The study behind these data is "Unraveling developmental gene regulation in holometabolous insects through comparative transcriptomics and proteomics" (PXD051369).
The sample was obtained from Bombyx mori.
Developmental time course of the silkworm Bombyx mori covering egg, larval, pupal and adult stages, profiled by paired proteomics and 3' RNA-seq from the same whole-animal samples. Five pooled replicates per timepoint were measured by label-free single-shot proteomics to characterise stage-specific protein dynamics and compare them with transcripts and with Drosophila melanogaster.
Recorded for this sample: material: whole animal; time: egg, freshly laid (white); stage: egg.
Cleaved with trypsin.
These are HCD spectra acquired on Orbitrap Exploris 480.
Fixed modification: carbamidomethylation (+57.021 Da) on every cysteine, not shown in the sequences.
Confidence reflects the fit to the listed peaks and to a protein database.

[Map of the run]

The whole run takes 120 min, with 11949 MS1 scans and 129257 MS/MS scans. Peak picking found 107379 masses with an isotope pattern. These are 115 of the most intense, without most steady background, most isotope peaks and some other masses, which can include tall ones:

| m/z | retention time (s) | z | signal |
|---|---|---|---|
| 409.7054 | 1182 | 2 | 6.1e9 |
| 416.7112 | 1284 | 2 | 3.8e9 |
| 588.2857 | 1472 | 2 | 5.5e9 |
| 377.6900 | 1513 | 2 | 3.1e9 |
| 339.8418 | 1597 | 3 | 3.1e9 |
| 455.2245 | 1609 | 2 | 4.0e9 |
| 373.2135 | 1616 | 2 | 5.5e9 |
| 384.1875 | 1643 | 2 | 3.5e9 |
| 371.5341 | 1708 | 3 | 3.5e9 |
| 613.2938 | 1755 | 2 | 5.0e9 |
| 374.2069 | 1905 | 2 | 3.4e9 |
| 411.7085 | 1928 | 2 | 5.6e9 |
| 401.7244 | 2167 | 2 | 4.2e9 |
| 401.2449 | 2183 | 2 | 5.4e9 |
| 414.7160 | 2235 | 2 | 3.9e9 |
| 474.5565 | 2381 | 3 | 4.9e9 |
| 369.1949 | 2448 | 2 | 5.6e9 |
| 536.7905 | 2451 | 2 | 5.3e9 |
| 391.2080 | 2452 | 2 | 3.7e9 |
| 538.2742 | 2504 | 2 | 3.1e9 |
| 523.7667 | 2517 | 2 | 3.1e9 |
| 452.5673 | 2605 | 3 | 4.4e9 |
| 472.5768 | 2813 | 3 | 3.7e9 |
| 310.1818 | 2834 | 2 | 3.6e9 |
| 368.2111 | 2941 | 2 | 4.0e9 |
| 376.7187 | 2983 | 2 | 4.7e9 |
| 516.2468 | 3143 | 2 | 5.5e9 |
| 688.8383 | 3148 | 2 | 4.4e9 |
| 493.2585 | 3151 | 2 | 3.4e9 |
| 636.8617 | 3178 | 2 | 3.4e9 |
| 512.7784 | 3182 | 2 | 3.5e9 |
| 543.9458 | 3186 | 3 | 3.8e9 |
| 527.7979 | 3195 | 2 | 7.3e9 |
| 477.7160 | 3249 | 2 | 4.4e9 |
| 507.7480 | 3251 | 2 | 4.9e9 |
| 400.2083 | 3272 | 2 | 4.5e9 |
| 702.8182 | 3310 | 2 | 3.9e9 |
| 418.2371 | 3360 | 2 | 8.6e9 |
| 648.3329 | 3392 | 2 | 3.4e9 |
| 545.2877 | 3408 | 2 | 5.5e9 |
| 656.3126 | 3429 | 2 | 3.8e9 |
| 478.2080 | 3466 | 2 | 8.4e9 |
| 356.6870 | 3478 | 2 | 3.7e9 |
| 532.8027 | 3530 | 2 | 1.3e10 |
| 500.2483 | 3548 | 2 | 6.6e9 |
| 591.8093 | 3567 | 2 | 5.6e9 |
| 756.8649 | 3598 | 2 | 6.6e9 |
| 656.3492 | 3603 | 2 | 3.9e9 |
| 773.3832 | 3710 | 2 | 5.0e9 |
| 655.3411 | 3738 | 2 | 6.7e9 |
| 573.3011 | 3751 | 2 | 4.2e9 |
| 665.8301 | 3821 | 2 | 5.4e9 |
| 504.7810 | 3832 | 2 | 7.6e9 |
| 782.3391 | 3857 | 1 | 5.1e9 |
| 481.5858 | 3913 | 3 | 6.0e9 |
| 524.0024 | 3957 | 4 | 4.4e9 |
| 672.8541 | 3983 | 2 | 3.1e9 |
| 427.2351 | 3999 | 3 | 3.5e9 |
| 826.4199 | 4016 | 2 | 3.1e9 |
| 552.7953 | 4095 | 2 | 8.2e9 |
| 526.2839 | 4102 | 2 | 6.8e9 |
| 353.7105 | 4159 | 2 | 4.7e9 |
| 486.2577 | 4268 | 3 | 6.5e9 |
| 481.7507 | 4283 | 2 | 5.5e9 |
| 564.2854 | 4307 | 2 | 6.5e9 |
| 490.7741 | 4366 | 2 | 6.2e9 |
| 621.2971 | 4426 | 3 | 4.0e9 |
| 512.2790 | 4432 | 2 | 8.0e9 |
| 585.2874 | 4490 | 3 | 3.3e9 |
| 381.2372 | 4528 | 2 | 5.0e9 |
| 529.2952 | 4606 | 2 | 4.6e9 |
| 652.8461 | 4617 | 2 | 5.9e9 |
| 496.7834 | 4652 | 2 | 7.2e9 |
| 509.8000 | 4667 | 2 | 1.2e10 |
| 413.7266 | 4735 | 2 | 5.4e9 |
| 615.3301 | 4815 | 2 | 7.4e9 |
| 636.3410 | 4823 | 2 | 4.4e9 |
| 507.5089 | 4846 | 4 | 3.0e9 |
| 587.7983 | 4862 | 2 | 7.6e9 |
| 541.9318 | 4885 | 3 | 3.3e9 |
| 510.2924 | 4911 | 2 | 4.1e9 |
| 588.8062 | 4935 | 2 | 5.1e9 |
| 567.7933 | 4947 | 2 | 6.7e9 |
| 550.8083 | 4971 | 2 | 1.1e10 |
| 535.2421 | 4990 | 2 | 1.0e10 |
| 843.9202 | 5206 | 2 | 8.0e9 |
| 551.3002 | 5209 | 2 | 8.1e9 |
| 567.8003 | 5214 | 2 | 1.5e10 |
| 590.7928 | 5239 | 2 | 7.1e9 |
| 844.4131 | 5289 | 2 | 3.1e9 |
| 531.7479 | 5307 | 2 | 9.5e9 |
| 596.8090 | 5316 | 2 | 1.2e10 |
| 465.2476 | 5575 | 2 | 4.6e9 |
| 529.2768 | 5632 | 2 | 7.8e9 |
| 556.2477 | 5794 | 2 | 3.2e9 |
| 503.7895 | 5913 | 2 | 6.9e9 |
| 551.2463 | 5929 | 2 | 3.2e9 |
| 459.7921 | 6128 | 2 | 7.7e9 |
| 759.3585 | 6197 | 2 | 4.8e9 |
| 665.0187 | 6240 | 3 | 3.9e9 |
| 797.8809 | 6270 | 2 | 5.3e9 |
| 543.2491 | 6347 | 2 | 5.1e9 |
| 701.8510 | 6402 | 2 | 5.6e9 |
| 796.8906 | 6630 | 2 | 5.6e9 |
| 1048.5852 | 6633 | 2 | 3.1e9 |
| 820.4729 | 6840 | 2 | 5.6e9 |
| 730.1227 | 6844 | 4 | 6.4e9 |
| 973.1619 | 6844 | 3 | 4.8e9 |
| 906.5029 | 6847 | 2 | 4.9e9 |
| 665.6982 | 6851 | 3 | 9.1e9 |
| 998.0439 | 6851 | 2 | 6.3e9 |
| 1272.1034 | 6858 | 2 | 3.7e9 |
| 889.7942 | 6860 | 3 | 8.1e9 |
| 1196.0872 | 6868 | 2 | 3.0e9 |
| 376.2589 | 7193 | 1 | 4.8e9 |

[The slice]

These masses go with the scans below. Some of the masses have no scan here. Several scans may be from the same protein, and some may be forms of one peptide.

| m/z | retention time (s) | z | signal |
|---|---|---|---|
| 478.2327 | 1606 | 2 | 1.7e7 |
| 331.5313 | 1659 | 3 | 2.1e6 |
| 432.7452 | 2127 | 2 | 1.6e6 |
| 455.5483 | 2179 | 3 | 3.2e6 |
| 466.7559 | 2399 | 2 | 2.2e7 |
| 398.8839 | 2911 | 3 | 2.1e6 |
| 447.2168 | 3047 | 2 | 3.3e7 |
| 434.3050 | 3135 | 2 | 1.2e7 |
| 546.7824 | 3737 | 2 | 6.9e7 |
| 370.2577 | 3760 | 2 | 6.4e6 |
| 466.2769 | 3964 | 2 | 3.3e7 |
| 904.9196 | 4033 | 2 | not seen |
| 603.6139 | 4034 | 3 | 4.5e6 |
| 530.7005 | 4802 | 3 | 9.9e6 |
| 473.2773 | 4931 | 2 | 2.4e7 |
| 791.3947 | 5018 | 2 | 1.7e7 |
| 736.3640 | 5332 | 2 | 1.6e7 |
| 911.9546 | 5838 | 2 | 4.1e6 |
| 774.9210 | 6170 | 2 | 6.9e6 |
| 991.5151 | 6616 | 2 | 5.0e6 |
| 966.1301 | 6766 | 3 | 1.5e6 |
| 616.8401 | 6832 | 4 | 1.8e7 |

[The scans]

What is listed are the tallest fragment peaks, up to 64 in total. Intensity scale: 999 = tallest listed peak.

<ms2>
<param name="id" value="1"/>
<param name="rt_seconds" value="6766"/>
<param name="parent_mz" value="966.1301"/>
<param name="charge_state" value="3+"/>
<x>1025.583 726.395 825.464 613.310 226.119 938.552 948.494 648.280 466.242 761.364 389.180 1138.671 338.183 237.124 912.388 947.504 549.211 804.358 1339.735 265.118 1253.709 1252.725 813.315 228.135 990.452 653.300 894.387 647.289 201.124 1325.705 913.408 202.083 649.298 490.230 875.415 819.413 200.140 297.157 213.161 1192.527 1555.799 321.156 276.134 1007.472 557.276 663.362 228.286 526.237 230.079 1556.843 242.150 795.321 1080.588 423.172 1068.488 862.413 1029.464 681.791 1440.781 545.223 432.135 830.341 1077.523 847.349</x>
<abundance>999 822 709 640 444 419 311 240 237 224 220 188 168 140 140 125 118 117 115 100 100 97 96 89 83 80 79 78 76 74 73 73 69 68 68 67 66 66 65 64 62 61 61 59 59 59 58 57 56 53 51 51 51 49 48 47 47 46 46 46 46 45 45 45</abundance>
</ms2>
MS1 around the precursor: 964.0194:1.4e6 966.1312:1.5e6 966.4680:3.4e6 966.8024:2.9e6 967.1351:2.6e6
Peak assignments: 338.183 y2; 466.242 y3; 613.310 y4; 726.395 y5; 825.464 y6; 938.552 y7; 1025.583 y8; 1138.671 y9; 1252.725 y10; 1339.735 y11; 1440.781 y12; 1555.799 y13; 265.118 b2; 490.230 b4; 653.300 b5; 813.315 b6; 912.388 b7; 321.156 y2-NH3; 795.321 b6-H2O; 894.387 b7-H2O; 1007.472 b8-H2O; 237.124 a2; 200.140 IN-CO internal; 201.124 LS internal; 202.083 SN internal; 213.161 VI internal; 226.119 PQ internal; 228.135 IN internal; 230.079 ND internal; 276.134 FQ internal; 389.180 PQY internal; 423.172 YCV internal; 432.135 NDSD internal; 549.211 PQYC internal; 648.280 PQYCV internal; 761.364 PQYCVI internal
Best hit: YTPQYCVINDSDTSNLSLVLFQYR (99%)
Source protein: Glutaredoxin domain-containing protein (A0A8R2GBD8)

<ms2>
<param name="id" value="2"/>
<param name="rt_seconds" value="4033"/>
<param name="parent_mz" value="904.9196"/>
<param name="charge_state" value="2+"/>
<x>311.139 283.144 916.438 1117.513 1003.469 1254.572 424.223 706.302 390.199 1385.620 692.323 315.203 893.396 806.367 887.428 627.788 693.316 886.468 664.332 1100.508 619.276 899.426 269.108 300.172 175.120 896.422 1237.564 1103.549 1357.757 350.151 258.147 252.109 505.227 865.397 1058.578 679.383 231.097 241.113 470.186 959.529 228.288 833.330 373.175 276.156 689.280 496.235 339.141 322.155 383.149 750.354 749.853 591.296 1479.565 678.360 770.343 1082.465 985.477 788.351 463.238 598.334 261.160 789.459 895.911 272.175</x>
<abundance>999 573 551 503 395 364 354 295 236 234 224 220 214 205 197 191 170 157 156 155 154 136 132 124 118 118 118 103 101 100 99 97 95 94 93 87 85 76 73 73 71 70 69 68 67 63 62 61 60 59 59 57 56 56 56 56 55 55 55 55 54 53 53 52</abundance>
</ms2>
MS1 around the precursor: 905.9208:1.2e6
Peak assignments: 276.156 y2; 390.199 y3; 505.227 y4; 619.276 y5; 706.302 y6; 916.438 y8; 1003.469 y9; 1117.513 y10; 1254.572 y11; 627.788 y11 2+; 1385.620 y12; 693.316 y12 2+; 749.853 y13 2+; 311.139 b2; 424.223 b3; 692.323 b5; 806.367 b6; 893.396 b7; 258.147 y2-H2O; 373.175 y3-NH3; 689.280 y6-NH3; 788.351 b6-H2O; 283.144 a2; 664.332 a5; 895.911 precursor-H2O 2+; 241.113 MH-CO internal; 252.109 HN internal; 261.160 FI internal; 269.108 MH internal; 339.141 HNS internal; 383.149 MHN internal; 496.235 IMHN internal; 750.354 y13 2+ 13C
Best hit: YFIMHNSPLSNDNEK (99%)
Source protein: Glutaredoxin domain-containing protein (A0A8R2GBD8)

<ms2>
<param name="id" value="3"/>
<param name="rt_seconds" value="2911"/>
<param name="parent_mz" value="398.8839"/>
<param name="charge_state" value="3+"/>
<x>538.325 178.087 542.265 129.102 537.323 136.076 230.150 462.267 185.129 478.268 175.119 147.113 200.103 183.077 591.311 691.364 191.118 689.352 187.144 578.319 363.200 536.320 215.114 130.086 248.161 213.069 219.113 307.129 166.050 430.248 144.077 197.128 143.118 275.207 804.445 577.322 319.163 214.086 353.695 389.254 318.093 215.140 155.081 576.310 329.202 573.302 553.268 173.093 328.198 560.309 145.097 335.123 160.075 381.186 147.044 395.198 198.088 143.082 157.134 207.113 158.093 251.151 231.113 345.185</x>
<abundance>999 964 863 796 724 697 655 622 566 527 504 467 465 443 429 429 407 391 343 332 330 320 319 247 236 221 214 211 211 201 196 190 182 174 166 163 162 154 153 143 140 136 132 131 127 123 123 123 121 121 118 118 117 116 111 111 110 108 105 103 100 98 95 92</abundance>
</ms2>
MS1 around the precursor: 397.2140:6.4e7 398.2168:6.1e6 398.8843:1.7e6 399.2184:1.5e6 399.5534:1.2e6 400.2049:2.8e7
Peak assignments: 147.113 y1; 275.207 y2; 691.364 y6; 804.445 y7; 219.113 b2; 591.311 b6; 129.102 y1-H2O; 130.086 y1-NH3; 573.302 b6-H2O; 191.118 a2
Best hit: FAATLSDDVKK (90%)
Source protein: Mesencephalic astrocyte-derived neurotrophic factor homolog (101744776, A0A8R2AEP1)

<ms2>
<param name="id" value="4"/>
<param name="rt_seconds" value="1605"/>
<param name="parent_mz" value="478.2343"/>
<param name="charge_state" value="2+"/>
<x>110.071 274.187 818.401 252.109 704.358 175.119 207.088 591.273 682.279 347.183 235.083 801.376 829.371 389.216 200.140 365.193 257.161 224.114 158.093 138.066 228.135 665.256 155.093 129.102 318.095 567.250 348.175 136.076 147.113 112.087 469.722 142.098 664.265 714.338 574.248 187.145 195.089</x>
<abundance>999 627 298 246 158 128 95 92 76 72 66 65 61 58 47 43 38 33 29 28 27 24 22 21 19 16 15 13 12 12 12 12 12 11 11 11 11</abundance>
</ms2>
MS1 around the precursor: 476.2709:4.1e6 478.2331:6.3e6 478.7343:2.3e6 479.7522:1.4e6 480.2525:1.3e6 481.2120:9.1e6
Peak assignments: 175.119 y1; 274.187 y2; 389.216 y3; 591.273 y5; 704.358 y6; 818.401 y7; 252.109 b2; 365.193 b3; 567.250 b5; 682.279 b6; 158.093 y1-NH3; 257.161 y2-NH3; 574.248 y5-NH3; 801.376 y7-NH3; 235.083 b2-NH3; 347.183 b3-H2O; 664.265 b6-H2O; 665.256 b6-NH3; 224.114 a2; 469.722 precursor-NH3 2+; 200.140 NI-CO internal; 228.135 NI internal; 318.095 SDD internal; 110.071 H immonium; 112.087 R-NH3 immonium
Best hit: HNISDDVR (99%)
Source protein: Glutaredoxin domain-containing protein (A0A8R2GBD8)

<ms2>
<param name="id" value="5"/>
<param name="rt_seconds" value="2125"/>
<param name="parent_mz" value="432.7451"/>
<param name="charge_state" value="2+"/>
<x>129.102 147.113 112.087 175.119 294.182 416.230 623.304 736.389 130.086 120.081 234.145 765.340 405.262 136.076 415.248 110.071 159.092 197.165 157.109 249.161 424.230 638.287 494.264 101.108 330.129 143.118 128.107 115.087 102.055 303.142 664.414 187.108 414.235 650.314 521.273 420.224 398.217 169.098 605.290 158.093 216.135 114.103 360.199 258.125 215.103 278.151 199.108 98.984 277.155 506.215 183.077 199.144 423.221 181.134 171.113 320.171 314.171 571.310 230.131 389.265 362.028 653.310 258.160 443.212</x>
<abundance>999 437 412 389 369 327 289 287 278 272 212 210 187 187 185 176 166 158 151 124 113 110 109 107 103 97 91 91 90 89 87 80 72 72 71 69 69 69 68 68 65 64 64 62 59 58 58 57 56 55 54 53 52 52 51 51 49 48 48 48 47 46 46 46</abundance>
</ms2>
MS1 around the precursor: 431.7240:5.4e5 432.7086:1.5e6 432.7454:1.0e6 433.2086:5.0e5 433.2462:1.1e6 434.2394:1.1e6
Peak assignments: 147.113 y1; 294.182 y2; 423.221 y3; 494.264 y4; 623.304 y5; 736.389 y6; 571.310 b5; 129.102 y1-H2O; 130.086 y1-NH3; 277.155 y2-NH3; 605.290 y5-H2O; 101.108 a1; 424.230 precursor-NH3 2+; 314.171 IEA internal; 330.129 EAE internal; 443.212 IEAE internal; 102.055 E immonium; 120.081 F immonium
Best hit: KIEAEFK (99%)
Source protein: Mesencephalic astrocyte-derived neurotrophic factor homolog (101744776, A0A8R2AEP1)
Looks chimeric with: VDETWSK, charge 2, m/z 432.71; its peaks: 215.103 b2; 234.145 y2; 420.224 y3; 521.273 y4; 650.314 y5; 765.340 y6

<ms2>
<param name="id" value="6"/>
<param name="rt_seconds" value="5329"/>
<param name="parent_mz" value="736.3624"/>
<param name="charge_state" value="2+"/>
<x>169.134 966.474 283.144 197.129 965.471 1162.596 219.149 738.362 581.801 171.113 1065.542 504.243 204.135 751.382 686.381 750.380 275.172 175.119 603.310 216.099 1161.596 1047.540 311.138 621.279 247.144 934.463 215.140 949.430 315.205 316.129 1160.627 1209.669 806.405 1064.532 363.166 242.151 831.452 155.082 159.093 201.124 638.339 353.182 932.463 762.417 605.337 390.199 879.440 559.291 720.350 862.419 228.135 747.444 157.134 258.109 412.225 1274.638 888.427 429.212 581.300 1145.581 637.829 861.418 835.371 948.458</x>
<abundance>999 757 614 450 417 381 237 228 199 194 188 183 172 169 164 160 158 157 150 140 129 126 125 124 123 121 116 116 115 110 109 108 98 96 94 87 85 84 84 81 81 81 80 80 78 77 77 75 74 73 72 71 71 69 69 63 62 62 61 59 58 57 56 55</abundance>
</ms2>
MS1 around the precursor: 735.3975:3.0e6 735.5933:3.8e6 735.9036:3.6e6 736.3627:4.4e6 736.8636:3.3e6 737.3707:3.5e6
Peak assignments: 204.135 y2; 275.172 y3; 390.199 y4; 504.243 y5; 603.310 y6; 750.380 y7; 965.471 y9; 1064.532 y10; 1161.596 y11; 581.300 y11 2+; 311.138 b2; 861.418 y8-NH3; 283.144 a2; 363.166 SQF internal; 559.291 PVSQF internal
Best hit: FYPVSQFVNDAGK (99%)
Source protein: Glutaredoxin domain-containing protein (A0A8R2GBD8)

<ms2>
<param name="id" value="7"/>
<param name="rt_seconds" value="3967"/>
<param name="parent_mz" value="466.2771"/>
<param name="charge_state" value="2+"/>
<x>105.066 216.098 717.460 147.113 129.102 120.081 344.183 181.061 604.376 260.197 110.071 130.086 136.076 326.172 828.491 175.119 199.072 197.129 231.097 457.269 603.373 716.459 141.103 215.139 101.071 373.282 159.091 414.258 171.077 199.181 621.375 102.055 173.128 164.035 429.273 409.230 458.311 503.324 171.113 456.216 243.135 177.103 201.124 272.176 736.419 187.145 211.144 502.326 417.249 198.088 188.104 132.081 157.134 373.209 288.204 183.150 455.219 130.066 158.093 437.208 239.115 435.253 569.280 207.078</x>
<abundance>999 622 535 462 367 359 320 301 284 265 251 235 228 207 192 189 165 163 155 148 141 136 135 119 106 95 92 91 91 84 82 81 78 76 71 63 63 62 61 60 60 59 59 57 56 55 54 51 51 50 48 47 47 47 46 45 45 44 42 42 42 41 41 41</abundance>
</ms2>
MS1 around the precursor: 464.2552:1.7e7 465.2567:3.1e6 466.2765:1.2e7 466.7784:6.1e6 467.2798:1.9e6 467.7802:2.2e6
Peak assignments: 147.113 y1; 260.197 y2; 373.282 y3; 502.326 y4; 603.373 y5; 716.459 y6; 216.098 b2; 129.102 y1-H2O; 130.086 y1-NH3; 198.088 b2-H2O; 199.072 b2-NH3; 188.104 a2; 457.269 precursor-H2O 2+; 326.172 LTE-H2O internal; 344.183 LTE internal; 101.071 Q immonium; 102.055 E immonium
Best hit: SQLTEIIK (95%)
Source protein: Glutaredoxin domain-containing protein (A0A8R2GBD8)

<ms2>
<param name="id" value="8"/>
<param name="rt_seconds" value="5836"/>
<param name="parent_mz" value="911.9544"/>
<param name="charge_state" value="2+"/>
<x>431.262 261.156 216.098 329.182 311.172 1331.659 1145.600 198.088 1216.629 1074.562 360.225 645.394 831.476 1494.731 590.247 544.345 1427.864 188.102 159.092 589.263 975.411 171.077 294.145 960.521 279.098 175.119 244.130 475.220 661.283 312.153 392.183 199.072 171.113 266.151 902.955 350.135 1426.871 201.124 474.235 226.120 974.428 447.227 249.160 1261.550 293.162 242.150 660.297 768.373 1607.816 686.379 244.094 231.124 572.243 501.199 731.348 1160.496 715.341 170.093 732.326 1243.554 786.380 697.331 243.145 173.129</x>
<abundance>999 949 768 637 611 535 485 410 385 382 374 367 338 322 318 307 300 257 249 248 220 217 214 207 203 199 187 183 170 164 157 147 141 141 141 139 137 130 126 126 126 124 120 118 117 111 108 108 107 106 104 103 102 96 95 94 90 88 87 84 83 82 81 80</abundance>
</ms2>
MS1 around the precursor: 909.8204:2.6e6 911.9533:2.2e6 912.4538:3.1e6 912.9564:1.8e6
Peak assignments: 261.156 y2; 360.225 y3; 431.262 y4; 544.345 y5; 645.394 y6; 831.476 y7; 960.521 y8; 1074.562 y9; 1145.600 y10; 1216.629 y11; 1331.659 y12; 1494.731 y13; 1607.816 y14; 216.098 b2; 329.182 b3; 243.145 y2-H2O; 244.130 y2-NH3; 198.088 b2-H2O; 199.072 b2-NH3; 311.172 b3-H2O; 312.153 b3-NH3; 474.235 b4-H2O; 475.220 b4-NH3; 589.263 b5-H2O; 590.247 b5-NH3; 660.297 b6-H2O; 661.283 b6-NH3; 732.326 b7-NH3; 974.428 b9-H2O; 975.411 b9-NH3; 1160.496 b10-H2O; 1261.550 b11-H2O; 188.102 a2; 902.955 precursor-H2O 2+; 171.113 AV internal; 173.129 SL-CO internal; 201.124 SL internal; 244.094 NE internal; 279.098 YD internal; 350.135 YDA internal; 392.183 LYD internal; 159.092 W immonium
Best hit: QSLYDAANEWTIAVNK (99%)
Source protein: Glutaredoxin domain-containing protein (A0A8R2GBD8)

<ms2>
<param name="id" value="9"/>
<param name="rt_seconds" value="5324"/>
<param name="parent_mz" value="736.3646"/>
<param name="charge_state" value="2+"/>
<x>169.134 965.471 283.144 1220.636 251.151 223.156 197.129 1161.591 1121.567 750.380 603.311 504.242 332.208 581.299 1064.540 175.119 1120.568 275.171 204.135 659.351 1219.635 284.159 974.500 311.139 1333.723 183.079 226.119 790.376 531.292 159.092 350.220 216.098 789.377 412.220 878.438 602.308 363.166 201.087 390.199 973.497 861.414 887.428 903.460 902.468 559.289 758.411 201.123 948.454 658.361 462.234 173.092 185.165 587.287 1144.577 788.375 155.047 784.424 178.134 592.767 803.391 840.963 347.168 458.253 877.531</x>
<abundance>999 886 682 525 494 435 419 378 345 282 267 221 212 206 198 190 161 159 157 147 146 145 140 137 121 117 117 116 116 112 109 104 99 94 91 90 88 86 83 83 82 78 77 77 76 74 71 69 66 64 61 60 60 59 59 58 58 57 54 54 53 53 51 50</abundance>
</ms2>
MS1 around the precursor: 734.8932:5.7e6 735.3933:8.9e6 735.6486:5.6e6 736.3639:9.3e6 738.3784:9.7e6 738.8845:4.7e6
The same precursor as scan 6 and at about the same time. The peaks in common include scan 6's y4, y5, y6, y7, y9, y10, y11 and y11 2+.
Peak assignments: 204.135 y2; 275.171 y3; 390.199 y4; 504.242 y5; 603.311 y6; 750.380 y7; 878.438 y8; 965.471 y9; 1064.540 y10; 1161.591 y11; 581.299 y11 2+; 311.139 b2; 861.414 y8-NH3; 283.144 a2; 284.159 PVS internal; 363.166 SQF internal; 412.220 PVSQ internal; 462.234 VSQF internal; 559.289 PVSQF internal; 658.361 PVSQFV internal
Best hit: FYPVSQFVNDAGK (99%)
Source protein: Glutaredoxin domain-containing protein (A0A8R2GBD8)

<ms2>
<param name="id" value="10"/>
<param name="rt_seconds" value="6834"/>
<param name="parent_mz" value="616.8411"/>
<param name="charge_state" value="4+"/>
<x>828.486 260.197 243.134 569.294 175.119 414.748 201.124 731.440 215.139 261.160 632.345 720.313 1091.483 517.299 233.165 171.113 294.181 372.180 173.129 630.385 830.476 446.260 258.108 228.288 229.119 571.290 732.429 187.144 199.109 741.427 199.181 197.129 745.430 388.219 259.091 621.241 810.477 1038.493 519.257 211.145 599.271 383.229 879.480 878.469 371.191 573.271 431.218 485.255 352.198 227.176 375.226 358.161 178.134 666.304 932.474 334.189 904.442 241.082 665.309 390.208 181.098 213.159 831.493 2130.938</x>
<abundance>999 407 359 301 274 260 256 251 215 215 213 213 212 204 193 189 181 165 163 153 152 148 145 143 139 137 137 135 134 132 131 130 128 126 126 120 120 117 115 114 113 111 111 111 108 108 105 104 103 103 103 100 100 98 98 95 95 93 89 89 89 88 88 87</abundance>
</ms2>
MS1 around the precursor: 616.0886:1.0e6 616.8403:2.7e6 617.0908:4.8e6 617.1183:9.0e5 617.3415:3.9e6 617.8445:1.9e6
Peak assignments: none made
Best hit: unidentified

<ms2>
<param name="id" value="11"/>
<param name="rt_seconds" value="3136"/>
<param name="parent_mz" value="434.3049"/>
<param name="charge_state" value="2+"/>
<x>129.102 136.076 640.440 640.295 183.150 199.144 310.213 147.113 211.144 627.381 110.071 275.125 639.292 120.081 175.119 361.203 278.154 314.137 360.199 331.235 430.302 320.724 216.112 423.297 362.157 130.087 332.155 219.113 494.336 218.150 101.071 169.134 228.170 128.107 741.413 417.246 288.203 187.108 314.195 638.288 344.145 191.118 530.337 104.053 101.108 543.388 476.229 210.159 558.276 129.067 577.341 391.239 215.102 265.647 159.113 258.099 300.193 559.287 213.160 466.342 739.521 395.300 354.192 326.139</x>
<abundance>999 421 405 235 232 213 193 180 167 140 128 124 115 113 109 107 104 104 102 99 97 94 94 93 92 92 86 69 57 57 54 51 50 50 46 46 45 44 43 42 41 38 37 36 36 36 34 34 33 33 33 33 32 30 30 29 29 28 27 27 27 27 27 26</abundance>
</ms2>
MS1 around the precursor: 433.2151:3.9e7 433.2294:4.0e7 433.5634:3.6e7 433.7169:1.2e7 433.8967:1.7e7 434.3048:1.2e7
Peak assignments: 147.113 y1; 218.150 y2; 331.235 y3; 430.302 y4; 543.388 y5; 640.440 y6; 320.724 y6 2+; 228.170 b2; 129.102 y1-H2O; 130.087 y1-NH3; 210.159 b2-H2O; 211.144 b2-NH3; 101.108 a1; 310.213 VPI internal; 423.297 PIVL internal; 494.336 PIVLA internal
Best hit: KVPIVLAK (99%)
Source protein: Glutaredoxin domain-containing protein (A0A8R2GBD8)
Looks chimeric with: HHSPVYSVIMK, charge 3, m/z 433.23; its peaks: 275.125 b2; 278.154 y2; 362.157 b3; 391.239 y3; 558.276 b5; 577.341 y5

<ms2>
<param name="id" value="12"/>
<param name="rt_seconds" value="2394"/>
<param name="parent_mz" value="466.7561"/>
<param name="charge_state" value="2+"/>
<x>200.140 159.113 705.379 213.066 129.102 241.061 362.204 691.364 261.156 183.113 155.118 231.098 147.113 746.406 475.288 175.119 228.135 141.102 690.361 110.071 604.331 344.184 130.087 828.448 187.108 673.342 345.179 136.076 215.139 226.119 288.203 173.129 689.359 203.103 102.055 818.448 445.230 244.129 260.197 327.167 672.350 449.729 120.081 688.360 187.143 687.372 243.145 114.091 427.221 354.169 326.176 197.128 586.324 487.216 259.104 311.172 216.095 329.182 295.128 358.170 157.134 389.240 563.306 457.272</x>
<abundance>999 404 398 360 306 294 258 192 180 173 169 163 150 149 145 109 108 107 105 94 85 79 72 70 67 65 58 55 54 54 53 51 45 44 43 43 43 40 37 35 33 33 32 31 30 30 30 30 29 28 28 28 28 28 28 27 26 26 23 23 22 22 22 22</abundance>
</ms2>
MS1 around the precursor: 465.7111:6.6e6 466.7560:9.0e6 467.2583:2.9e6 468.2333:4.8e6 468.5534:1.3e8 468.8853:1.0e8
Peak assignments: 147.113 y1; 261.156 y2; 362.204 y3; 475.288 y4; 604.331 y5; 705.379 y6; 228.135 b2; 329.182 b3; 129.102 y1-H2O; 130.087 y1-NH3; 243.145 y2-H2O; 244.129 y2-NH3; 345.179 y3-NH3; 586.324 y5-H2O; 687.372 y6-H2O; 344.184 y6-H2O 2+; 311.172 b3-H2O; 200.140 a2; 187.143 IT-CO internal; 197.128 IT-H2O internal; 203.103 TE-CO internal; 215.139 IT internal; 231.098 TE internal; 445.230 TEIT internal; 102.055 E immonium
Best hit: NITEITNK (99%)
Source protein: Glutaredoxin domain-containing protein (A0A8R2GBD8)

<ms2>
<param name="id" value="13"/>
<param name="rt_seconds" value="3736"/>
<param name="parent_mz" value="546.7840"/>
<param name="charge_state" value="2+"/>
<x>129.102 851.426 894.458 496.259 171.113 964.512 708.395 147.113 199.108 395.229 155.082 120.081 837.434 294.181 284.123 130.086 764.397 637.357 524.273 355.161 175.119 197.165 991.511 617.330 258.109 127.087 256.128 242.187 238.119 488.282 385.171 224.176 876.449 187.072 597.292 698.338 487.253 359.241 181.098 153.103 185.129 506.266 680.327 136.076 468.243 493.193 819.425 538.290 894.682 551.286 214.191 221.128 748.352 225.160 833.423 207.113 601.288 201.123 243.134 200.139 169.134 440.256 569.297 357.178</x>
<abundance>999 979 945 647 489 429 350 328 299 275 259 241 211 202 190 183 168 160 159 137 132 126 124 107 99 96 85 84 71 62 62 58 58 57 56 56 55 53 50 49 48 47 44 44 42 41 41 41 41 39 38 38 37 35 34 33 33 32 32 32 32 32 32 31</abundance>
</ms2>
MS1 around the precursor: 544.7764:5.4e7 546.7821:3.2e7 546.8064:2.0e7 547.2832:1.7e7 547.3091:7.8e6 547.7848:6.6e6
Peak assignments: 147.113 y1; 294.181 y2; 395.229 y3; 524.273 y4; 637.357 y5; 708.395 y6; 837.434 y7; 894.458 y8; 991.511 y9; 496.259 y9 2+; 199.108 b2; 256.128 b3; 385.171 b4; 569.297 b6; 698.338 b7; 129.102 y1-H2O; 130.086 y1-NH3; 506.266 y4-H2O; 819.425 y7-H2O; 876.449 y8-H2O; 487.253 y9-H2O 2+; 181.098 b2-H2O; 238.119 b3-H2O; 551.286 b6-H2O; 680.327 b7-H2O; 171.113 a2; 357.178 a4; 127.087 PG-CO internal; 155.082 PG internal; 185.129 AL internal; 187.072 GE internal; 243.134 LE internal; 258.109 GEA internal; 284.123 PGE internal; 355.161 PGEA internal; 468.243 PGEAL internal; 597.292 PGEALE internal; 120.081 F immonium
Best hit: TPGEALETFK (99%)
Source protein: Glutaredoxin domain-containing protein (A0A8R2GBD8)
Looks chimeric with: KLSFEEIAR, charge 2, m/z 546.81; its peaks: 175.119 y1; 242.187 b2; 359.241 y3; 488.282 y4; 617.330 y5; 764.397 y6; 851.426 y7; 964.512 y8

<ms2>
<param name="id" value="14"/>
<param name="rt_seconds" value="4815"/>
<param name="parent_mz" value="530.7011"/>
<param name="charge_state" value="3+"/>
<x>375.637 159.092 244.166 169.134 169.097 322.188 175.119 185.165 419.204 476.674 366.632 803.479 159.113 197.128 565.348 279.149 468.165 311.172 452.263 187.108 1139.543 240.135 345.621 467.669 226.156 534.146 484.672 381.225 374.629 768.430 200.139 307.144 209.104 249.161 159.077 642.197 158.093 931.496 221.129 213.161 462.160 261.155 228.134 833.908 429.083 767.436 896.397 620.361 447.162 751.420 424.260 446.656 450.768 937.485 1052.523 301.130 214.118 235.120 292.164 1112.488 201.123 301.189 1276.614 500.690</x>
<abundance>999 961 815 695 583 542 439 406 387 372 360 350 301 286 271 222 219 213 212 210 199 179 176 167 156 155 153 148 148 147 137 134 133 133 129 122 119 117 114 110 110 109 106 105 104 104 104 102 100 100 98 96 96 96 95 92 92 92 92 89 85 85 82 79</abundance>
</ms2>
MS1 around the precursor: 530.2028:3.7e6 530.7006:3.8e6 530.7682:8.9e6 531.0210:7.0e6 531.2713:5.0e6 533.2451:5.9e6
Peak assignments: none made
Best hit: none found

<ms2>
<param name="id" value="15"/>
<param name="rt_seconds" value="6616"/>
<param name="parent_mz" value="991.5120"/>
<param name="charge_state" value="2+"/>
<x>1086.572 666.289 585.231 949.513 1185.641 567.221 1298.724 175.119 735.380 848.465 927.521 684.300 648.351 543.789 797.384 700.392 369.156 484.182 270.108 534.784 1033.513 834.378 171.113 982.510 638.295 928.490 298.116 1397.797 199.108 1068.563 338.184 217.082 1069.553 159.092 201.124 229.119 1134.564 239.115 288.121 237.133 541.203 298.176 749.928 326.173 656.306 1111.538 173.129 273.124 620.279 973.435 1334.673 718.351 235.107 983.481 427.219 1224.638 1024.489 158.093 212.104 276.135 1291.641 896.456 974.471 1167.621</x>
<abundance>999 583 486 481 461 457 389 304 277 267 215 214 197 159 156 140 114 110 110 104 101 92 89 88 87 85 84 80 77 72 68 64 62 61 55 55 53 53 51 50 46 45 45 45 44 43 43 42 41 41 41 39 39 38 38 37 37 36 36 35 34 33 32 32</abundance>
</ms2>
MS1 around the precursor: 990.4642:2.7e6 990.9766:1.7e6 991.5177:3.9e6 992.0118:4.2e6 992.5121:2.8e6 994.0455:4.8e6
Peak assignments: 175.119 y1; 338.184 y2; 648.351 y5; 735.380 y6; 848.465 y7; 949.513 y8; 1086.572 y9; 543.789 y9 2+; 1185.641 y10; 1298.724 y11; 1397.797 y12; 749.928 y13 2+; 298.116 b2; 369.156 b3; 484.182 b4; 585.231 b5; 684.300 b6; 797.384 b7; 896.456 b8; 1033.513 b9; 1134.564 b10; 1334.673 b12; 158.093 y1-NH3; 718.351 y6-NH3; 1068.563 y9-H2O; 1069.553 y9-NH3; 534.784 y9-H2O 2+; 1167.621 y10-H2O; 567.221 b5-H2O; 666.289 b6-H2O; 656.306 a6; 982.510 precursor-H2O 2+; 173.129 TV-CO internal; 201.124 TV internal; 212.104 PN internal; 217.082 DT internal; 237.133 VH internal; 239.115 HT internal; 270.108 ADT-H2O internal; 288.121 ADT internal; 298.176 LSP internal; 159.092 W immonium
Best hit: [-17.0265]-QWADTVLVHTLSPNVYR (99%)
Source protein: Glutaredoxin domain-containing protein (A0A8R2GBD8)

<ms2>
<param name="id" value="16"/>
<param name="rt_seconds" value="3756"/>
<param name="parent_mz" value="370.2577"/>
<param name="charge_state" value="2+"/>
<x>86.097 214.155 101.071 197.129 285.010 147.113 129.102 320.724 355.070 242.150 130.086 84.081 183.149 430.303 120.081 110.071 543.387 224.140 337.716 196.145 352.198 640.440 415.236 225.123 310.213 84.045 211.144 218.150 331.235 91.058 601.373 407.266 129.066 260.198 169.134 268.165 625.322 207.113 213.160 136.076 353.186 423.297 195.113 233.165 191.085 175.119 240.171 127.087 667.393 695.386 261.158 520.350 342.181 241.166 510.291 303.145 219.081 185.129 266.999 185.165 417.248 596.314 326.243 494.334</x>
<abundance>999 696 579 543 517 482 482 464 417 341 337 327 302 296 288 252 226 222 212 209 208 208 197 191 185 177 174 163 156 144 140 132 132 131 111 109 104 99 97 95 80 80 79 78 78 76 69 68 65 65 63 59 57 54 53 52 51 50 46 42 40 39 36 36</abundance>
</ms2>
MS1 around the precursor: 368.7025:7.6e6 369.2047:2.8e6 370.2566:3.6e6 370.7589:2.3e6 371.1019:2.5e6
Relative to scan 11, the neutral mass is about 128.09 Da lighter. The peaks in common include scan 11's y1, y2, y3, y4, y5, y6 and y6 2+.
Peak assignments: 147.113 y1; 218.150 y2; 331.235 y3; 430.303 y4; 543.387 y5; 640.440 y6; 320.724 y6 2+; 197.129 b2; 310.213 b3; 129.102 y1-H2O; 130.086 y1-NH3; 169.134 a2; 326.243 IVL internal; 423.297 PIVL internal; 494.334 PIVLA internal; 84.081 K-NH3 immonium; 86.097 L/I immonium
Best hit: VPIVLAK (95%)
Source protein: Glutaredoxin domain-containing protein (A0A8R2GBD8)

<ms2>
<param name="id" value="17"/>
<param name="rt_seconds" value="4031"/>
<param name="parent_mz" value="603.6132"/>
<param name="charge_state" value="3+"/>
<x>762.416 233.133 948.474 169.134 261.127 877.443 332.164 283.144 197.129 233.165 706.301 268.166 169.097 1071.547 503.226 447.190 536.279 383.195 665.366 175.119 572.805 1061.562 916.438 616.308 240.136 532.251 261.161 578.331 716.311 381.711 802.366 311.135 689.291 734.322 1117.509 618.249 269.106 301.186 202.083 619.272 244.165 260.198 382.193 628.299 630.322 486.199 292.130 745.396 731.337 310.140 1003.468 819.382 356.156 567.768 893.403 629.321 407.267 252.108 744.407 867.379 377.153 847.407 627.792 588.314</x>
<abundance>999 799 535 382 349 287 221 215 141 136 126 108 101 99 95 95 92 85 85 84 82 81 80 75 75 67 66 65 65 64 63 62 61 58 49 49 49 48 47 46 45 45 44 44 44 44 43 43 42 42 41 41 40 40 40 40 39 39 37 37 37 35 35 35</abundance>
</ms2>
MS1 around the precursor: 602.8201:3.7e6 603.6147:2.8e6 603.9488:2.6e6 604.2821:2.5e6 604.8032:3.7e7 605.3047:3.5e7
Same neutral mass as scan 2, in a different charge state and at about the same time. The peaks in common include that scan's b2, b7, y5, y6, y8, y9, y10 and y11 2+.
Peak assignments: 619.272 y5; 310.140 y5 2+; 706.301 y6; 819.382 y7; 916.438 y8; 1003.468 y9; 1117.509 y10; 627.792 y11 2+; 311.135 b2; 893.403 b7; 802.366 y7-NH3; 283.144 a2; 628.299 y11 2+ 13C
Best hit: YFIMHNSPLSNDNEK (90%)
Source protein: Glutaredoxin domain-containing protein (A0A8R2GBD8)

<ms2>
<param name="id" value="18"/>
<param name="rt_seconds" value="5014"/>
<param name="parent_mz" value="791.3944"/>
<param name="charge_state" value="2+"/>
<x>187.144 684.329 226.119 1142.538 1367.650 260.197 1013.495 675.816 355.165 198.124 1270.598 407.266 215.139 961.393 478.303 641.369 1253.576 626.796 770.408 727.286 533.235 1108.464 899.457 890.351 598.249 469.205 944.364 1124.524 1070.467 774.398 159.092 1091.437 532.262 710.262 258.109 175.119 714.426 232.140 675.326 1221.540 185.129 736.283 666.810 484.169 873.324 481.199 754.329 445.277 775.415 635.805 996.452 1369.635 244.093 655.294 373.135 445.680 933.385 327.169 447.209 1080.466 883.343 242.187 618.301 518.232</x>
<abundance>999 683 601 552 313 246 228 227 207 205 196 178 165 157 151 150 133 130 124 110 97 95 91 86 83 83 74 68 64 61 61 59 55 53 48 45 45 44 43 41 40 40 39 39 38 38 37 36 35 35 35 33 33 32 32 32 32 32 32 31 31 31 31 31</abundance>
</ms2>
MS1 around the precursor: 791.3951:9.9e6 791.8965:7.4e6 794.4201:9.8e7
Peak assignments: 260.197 y2; 407.266 y3; 478.303 y4; 641.369 y5; 770.408 y6; 899.457 y7; 1013.495 y8; 1142.538 y9; 1270.598 y10; 635.805 y10 2+; 1367.650 y11; 684.329 y11 2+; 215.139 b2; 242.187 y2-H2O; 1124.524 y9-H2O; 1253.576 y10-NH3; 626.796 y10-H2O 2+; 675.326 y11-H2O 2+; 675.816 y11-NH3 2+; 187.144 a2; 198.124 PQ-CO internal; 226.119 PQ internal; 244.093 EN internal; 258.109 QE internal; 355.165 PQE internal; 373.135 ENE internal; 469.205 PQEN internal; 598.249 PQENE internal; 727.286 PQENEE internal
Best hit: TLPQENEEYAFLK (99%)
Source protein: Glutaredoxin domain-containing protein (A0A8R2GBD8)

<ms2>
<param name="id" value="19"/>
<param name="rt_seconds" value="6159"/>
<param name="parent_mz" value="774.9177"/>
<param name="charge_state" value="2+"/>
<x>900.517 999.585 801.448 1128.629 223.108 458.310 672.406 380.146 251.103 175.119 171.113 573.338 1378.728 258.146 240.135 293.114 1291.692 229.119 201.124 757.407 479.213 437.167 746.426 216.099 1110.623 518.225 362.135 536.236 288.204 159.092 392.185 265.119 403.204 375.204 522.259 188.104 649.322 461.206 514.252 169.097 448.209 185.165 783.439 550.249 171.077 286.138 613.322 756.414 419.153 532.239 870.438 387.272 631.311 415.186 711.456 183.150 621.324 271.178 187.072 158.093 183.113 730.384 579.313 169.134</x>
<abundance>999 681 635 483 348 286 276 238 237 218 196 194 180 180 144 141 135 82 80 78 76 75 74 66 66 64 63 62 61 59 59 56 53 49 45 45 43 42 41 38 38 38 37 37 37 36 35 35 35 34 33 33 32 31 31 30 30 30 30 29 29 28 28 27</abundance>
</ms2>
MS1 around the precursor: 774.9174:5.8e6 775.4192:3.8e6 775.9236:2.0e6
Peak assignments: 175.119 y1; 288.204 y2; 387.272 y3; 458.310 y4; 573.338 y5; 672.406 y6; 801.448 y7; 900.517 y8; 999.585 y9; 1128.629 y10; 1291.692 y11; 1378.728 y12; 171.113 b2; 258.146 b3; 550.249 b5; 649.322 b6; 158.093 y1-NH3; 271.178 y2-NH3; 783.439 y7-H2O; 1110.623 y10-H2O; 240.135 b3-H2O; 532.239 b5-H2O; 631.311 b6-H2O; 730.384 b7-H2O; 522.259 a5; 621.324 a6; 183.113 IS-H2O internal; 187.072 DA internal; 201.124 IS internal; 223.108 SY-CO internal; 229.119 EV internal; 251.103 SY internal; 265.119 YE-CO internal; 286.138 VDA internal; 293.114 YE internal; 362.135 SYE-H2O internal; 380.146 SYE internal; 392.185 YEV internal; 415.186 EVDA internal; 479.213 SYEV internal
Best hit: GISYEVVEVDAVLR (99%)
Source protein: Glutaredoxin domain-containing protein (A0A8R2GBD8)

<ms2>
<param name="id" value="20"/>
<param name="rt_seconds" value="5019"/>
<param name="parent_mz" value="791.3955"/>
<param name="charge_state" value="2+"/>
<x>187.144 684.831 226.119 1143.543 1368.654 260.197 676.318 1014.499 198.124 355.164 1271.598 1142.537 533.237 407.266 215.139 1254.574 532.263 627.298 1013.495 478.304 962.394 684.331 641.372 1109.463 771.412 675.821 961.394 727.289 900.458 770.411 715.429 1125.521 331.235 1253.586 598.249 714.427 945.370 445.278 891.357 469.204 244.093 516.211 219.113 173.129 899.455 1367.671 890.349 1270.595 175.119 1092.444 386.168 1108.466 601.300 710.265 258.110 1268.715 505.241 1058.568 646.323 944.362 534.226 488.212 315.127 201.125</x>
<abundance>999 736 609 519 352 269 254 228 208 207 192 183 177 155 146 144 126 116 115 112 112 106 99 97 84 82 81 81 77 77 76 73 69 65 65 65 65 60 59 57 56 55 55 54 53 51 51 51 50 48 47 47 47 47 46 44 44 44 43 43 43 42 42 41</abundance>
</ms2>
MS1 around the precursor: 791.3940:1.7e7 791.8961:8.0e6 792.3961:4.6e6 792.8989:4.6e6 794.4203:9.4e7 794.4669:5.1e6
Same precursor as scan 18 and at about the same time. Recurring here: scan 18's y4, y5, y6, y7, y8, y9, y10 and y11 2+.
Peak assignments: 260.197 y2; 407.266 y3; 478.304 y4; 641.372 y5; 770.411 y6; 899.455 y7; 1013.495 y8; 1142.537 y9; 1270.595 y10; 684.331 y11 2+; 215.139 b2; 1125.521 y9-NH3; 1253.586 y10-NH3; 627.298 y10-NH3 2+; 675.821 y11-NH3 2+; 187.144 a2; 355.164 PQE internal; 469.204 PQEN internal; 598.249 PQENE internal; 727.289 PQENEE internal
Best hit: TLPQENEEYAFLK (99%)
Source protein: Glutaredoxin domain-containing protein (A0A8R2GBD8)

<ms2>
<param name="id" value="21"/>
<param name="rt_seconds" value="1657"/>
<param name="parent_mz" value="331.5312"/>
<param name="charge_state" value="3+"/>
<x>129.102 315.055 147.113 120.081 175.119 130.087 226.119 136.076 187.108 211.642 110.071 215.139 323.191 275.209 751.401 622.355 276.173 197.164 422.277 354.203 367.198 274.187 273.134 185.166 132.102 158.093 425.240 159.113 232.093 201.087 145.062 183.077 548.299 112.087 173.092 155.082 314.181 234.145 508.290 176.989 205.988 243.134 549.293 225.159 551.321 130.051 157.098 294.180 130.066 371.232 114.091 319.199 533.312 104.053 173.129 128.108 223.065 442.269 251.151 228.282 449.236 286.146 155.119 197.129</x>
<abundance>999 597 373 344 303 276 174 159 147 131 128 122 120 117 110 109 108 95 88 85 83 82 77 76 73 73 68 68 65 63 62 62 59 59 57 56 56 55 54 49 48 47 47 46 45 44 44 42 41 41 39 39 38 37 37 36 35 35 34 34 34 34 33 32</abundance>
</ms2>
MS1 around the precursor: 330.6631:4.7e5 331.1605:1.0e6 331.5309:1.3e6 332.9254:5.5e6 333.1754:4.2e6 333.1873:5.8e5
Relative to scan 5, the neutral mass is about 128.10 Da heavier. Recurring here: that scan's y1. Shifted by that mass: scan 5's y2 to 422.277 (y3 here), y3 to 551.321 (y4 here), y4 to 622.355 (y5 here), y5 to 751.401 (y6 here).
Peak assignments: 147.113 y1; 275.209 y2; 422.277 y3; 211.642 y3 2+; 551.321 y4; 622.355 y5; 751.401 y6; 371.232 b3; 442.269 b4; 129.102 y1-H2O; 130.087 y1-NH3; 533.312 y4-H2O; 367.198 y6-H2O 2+; 225.159 b2-NH3; 354.203 b3-NH3; 425.240 b4-NH3; 120.081 F immonium
Best hit: KIEAEFKK (99%)
Source protein: Mesencephalic astrocyte-derived neurotrophic factor homolog (101744776, A0A8R2AEP1)

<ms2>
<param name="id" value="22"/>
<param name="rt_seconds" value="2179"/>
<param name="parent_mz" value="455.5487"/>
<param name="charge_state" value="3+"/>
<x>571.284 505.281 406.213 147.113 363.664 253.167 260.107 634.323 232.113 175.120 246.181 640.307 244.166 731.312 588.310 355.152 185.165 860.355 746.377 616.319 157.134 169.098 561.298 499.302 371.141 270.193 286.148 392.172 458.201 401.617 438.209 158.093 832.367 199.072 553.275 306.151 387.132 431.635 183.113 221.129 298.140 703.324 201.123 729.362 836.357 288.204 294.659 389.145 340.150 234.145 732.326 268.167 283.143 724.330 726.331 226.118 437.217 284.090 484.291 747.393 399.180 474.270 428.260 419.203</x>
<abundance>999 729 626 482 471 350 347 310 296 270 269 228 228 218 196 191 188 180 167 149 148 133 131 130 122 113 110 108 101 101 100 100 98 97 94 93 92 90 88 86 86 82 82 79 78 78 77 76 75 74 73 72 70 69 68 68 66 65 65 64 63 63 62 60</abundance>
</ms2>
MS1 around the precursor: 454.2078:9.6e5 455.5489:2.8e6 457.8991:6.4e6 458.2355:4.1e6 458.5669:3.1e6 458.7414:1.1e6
Peak assignments: 147.113 y1; 246.181 y2; 406.213 y3; 505.281 y4; 634.323 y5; 270.193 b2; 571.284 b5; 286.148 b5 2+; 731.312 b6; 860.355 b7; 616.319 y5-H2O; 253.167 b2-NH3; 553.275 b5-H2O; 703.324 a6; 832.367 a7; 232.113 VC-CO internal; 260.107 VC internal; 458.201 REGD internal
Best hit: LREGDCEVCVK (99%)
Source protein: Mesencephalic astrocyte-derived neurotrophic factor homolog (101744776, A0A8R2AEP1)

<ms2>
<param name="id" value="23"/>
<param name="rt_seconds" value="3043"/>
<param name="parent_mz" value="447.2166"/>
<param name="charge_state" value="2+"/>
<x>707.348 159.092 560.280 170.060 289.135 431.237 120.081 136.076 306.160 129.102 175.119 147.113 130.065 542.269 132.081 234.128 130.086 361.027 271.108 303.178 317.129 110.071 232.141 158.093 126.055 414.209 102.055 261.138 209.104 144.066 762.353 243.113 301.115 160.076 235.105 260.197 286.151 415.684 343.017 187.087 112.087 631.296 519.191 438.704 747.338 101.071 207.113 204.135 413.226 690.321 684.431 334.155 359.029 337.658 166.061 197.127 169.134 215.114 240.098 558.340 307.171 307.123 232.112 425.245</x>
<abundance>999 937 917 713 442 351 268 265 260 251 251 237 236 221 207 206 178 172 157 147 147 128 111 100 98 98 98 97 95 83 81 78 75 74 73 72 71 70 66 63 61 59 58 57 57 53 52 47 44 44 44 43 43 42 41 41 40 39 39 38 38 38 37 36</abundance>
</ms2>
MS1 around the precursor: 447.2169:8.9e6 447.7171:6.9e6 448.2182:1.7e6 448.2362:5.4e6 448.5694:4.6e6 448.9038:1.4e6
Peak assignments: 175.119 y1; 232.141 y2; 303.178 y3; 431.237 y4; 560.280 y5; 707.348 y6; 334.155 b2; 158.093 y1-NH3; 215.114 y2-NH3; 286.151 y3-NH3; 413.226 y4-H2O; 414.209 y4-NH3; 542.269 y5-H2O; 690.321 y6-NH3; 306.160 a2; 438.704 precursor-NH3 2+; 101.071 Q immonium; 102.055 E immonium; 112.087 R-NH3 immonium; 120.081 F immonium; 159.092 W immonium
Best hit: WFEQAGR (99%)
Source protein: Glutaredoxin domain-containing protein (A0A8R2GBD8)

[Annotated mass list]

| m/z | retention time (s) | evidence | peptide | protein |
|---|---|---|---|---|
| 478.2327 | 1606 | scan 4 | HNISDDVR | Glutaredoxin domain-containing protein (A0A8R2GBD8) |
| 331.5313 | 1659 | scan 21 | KIEAEFKK | Mesencephalic astrocyte-derived neurotrophic factor homolog (A0A8R2AEP1) |
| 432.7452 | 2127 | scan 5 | KIEAEFK | Mesencephalic astrocyte-derived neurotrophic factor homolog (A0A8R2AEP1) |
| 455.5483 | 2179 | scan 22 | LREGDCEVCVK | Mesencephalic astrocyte-derived neurotrophic factor homolog (A0A8R2AEP1) |
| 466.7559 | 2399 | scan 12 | NITEITNK | Glutaredoxin domain-containing protein (A0A8R2GBD8) |
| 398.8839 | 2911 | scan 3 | FAATLSDDVKK | Mesencephalic astrocyte-derived neurotrophic factor homolog (A0A8R2AEP1) |
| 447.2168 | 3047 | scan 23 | WFEQAGR | Glutaredoxin domain-containing protein (A0A8R2GBD8) |
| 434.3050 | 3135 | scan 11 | KVPIVLAK | Glutaredoxin domain-containing protein (A0A8R2GBD8) |
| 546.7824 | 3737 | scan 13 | TPGEALETFK | Glutaredoxin domain-containing protein (A0A8R2GBD8) |
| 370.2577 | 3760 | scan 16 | VPIVLAK | Glutaredoxin domain-containing protein (A0A8R2GBD8) |
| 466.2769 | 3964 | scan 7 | SQLTEIIK | Glutaredoxin domain-containing protein (A0A8R2GBD8) |
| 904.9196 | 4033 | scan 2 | YFIMHNSPLSNDNEK | Glutaredoxin domain-containing protein (A0A8R2GBD8) |
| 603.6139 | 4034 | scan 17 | YFIMHNSPLSNDNEK | Glutaredoxin domain-containing protein (A0A8R2GBD8) |
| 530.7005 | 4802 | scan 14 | unknown | - |
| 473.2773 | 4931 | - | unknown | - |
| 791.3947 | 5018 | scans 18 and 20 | TLPQENEEYAFLK | Glutaredoxin domain-containing protein (A0A8R2GBD8) |
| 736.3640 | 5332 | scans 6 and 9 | FYPVSQFVNDAGK | Glutaredoxin domain-containing protein (A0A8R2GBD8) |
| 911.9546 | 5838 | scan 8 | QSLYDAANEWTIAVNK | Glutaredoxin domain-containing protein (A0A8R2GBD8) |
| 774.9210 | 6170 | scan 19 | GISYEVVEVDAVLR | Glutaredoxin domain-containing protein (A0A8R2GBD8) |
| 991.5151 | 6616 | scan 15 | [-17.0265]-QWADTVLVHTLSPNVYR | Glutaredoxin domain-containing protein (A0A8R2GBD8) |
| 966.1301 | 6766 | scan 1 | YTPQYCVINDSDTSNLSLVLFQYR | Glutaredoxin domain-containing protein (A0A8R2GBD8) |
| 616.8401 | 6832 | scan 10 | unknown | - |

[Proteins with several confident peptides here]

- Scans 1, 2, 4, 6, 7, 8, 9, 11, 12, 13, 15, 16, 17, 18, 19, 20 and 23: 14 peptides of Glutaredoxin domain-containing protein (A0A8R2GBD8). These scans cover residues 69-81, 86-109, 125-138, 148-155, 182-225, 236-269 and 301-324 of its 387 residues.
- Scans 3, 5, 21 and 22: 4 peptides of Mesencephalic astrocyte-derived neurotrophic factor homolog (101744776, A0A8R2AEP1). These scans cover residues 22-32, 37-47 and 51-58 of its 173 residues.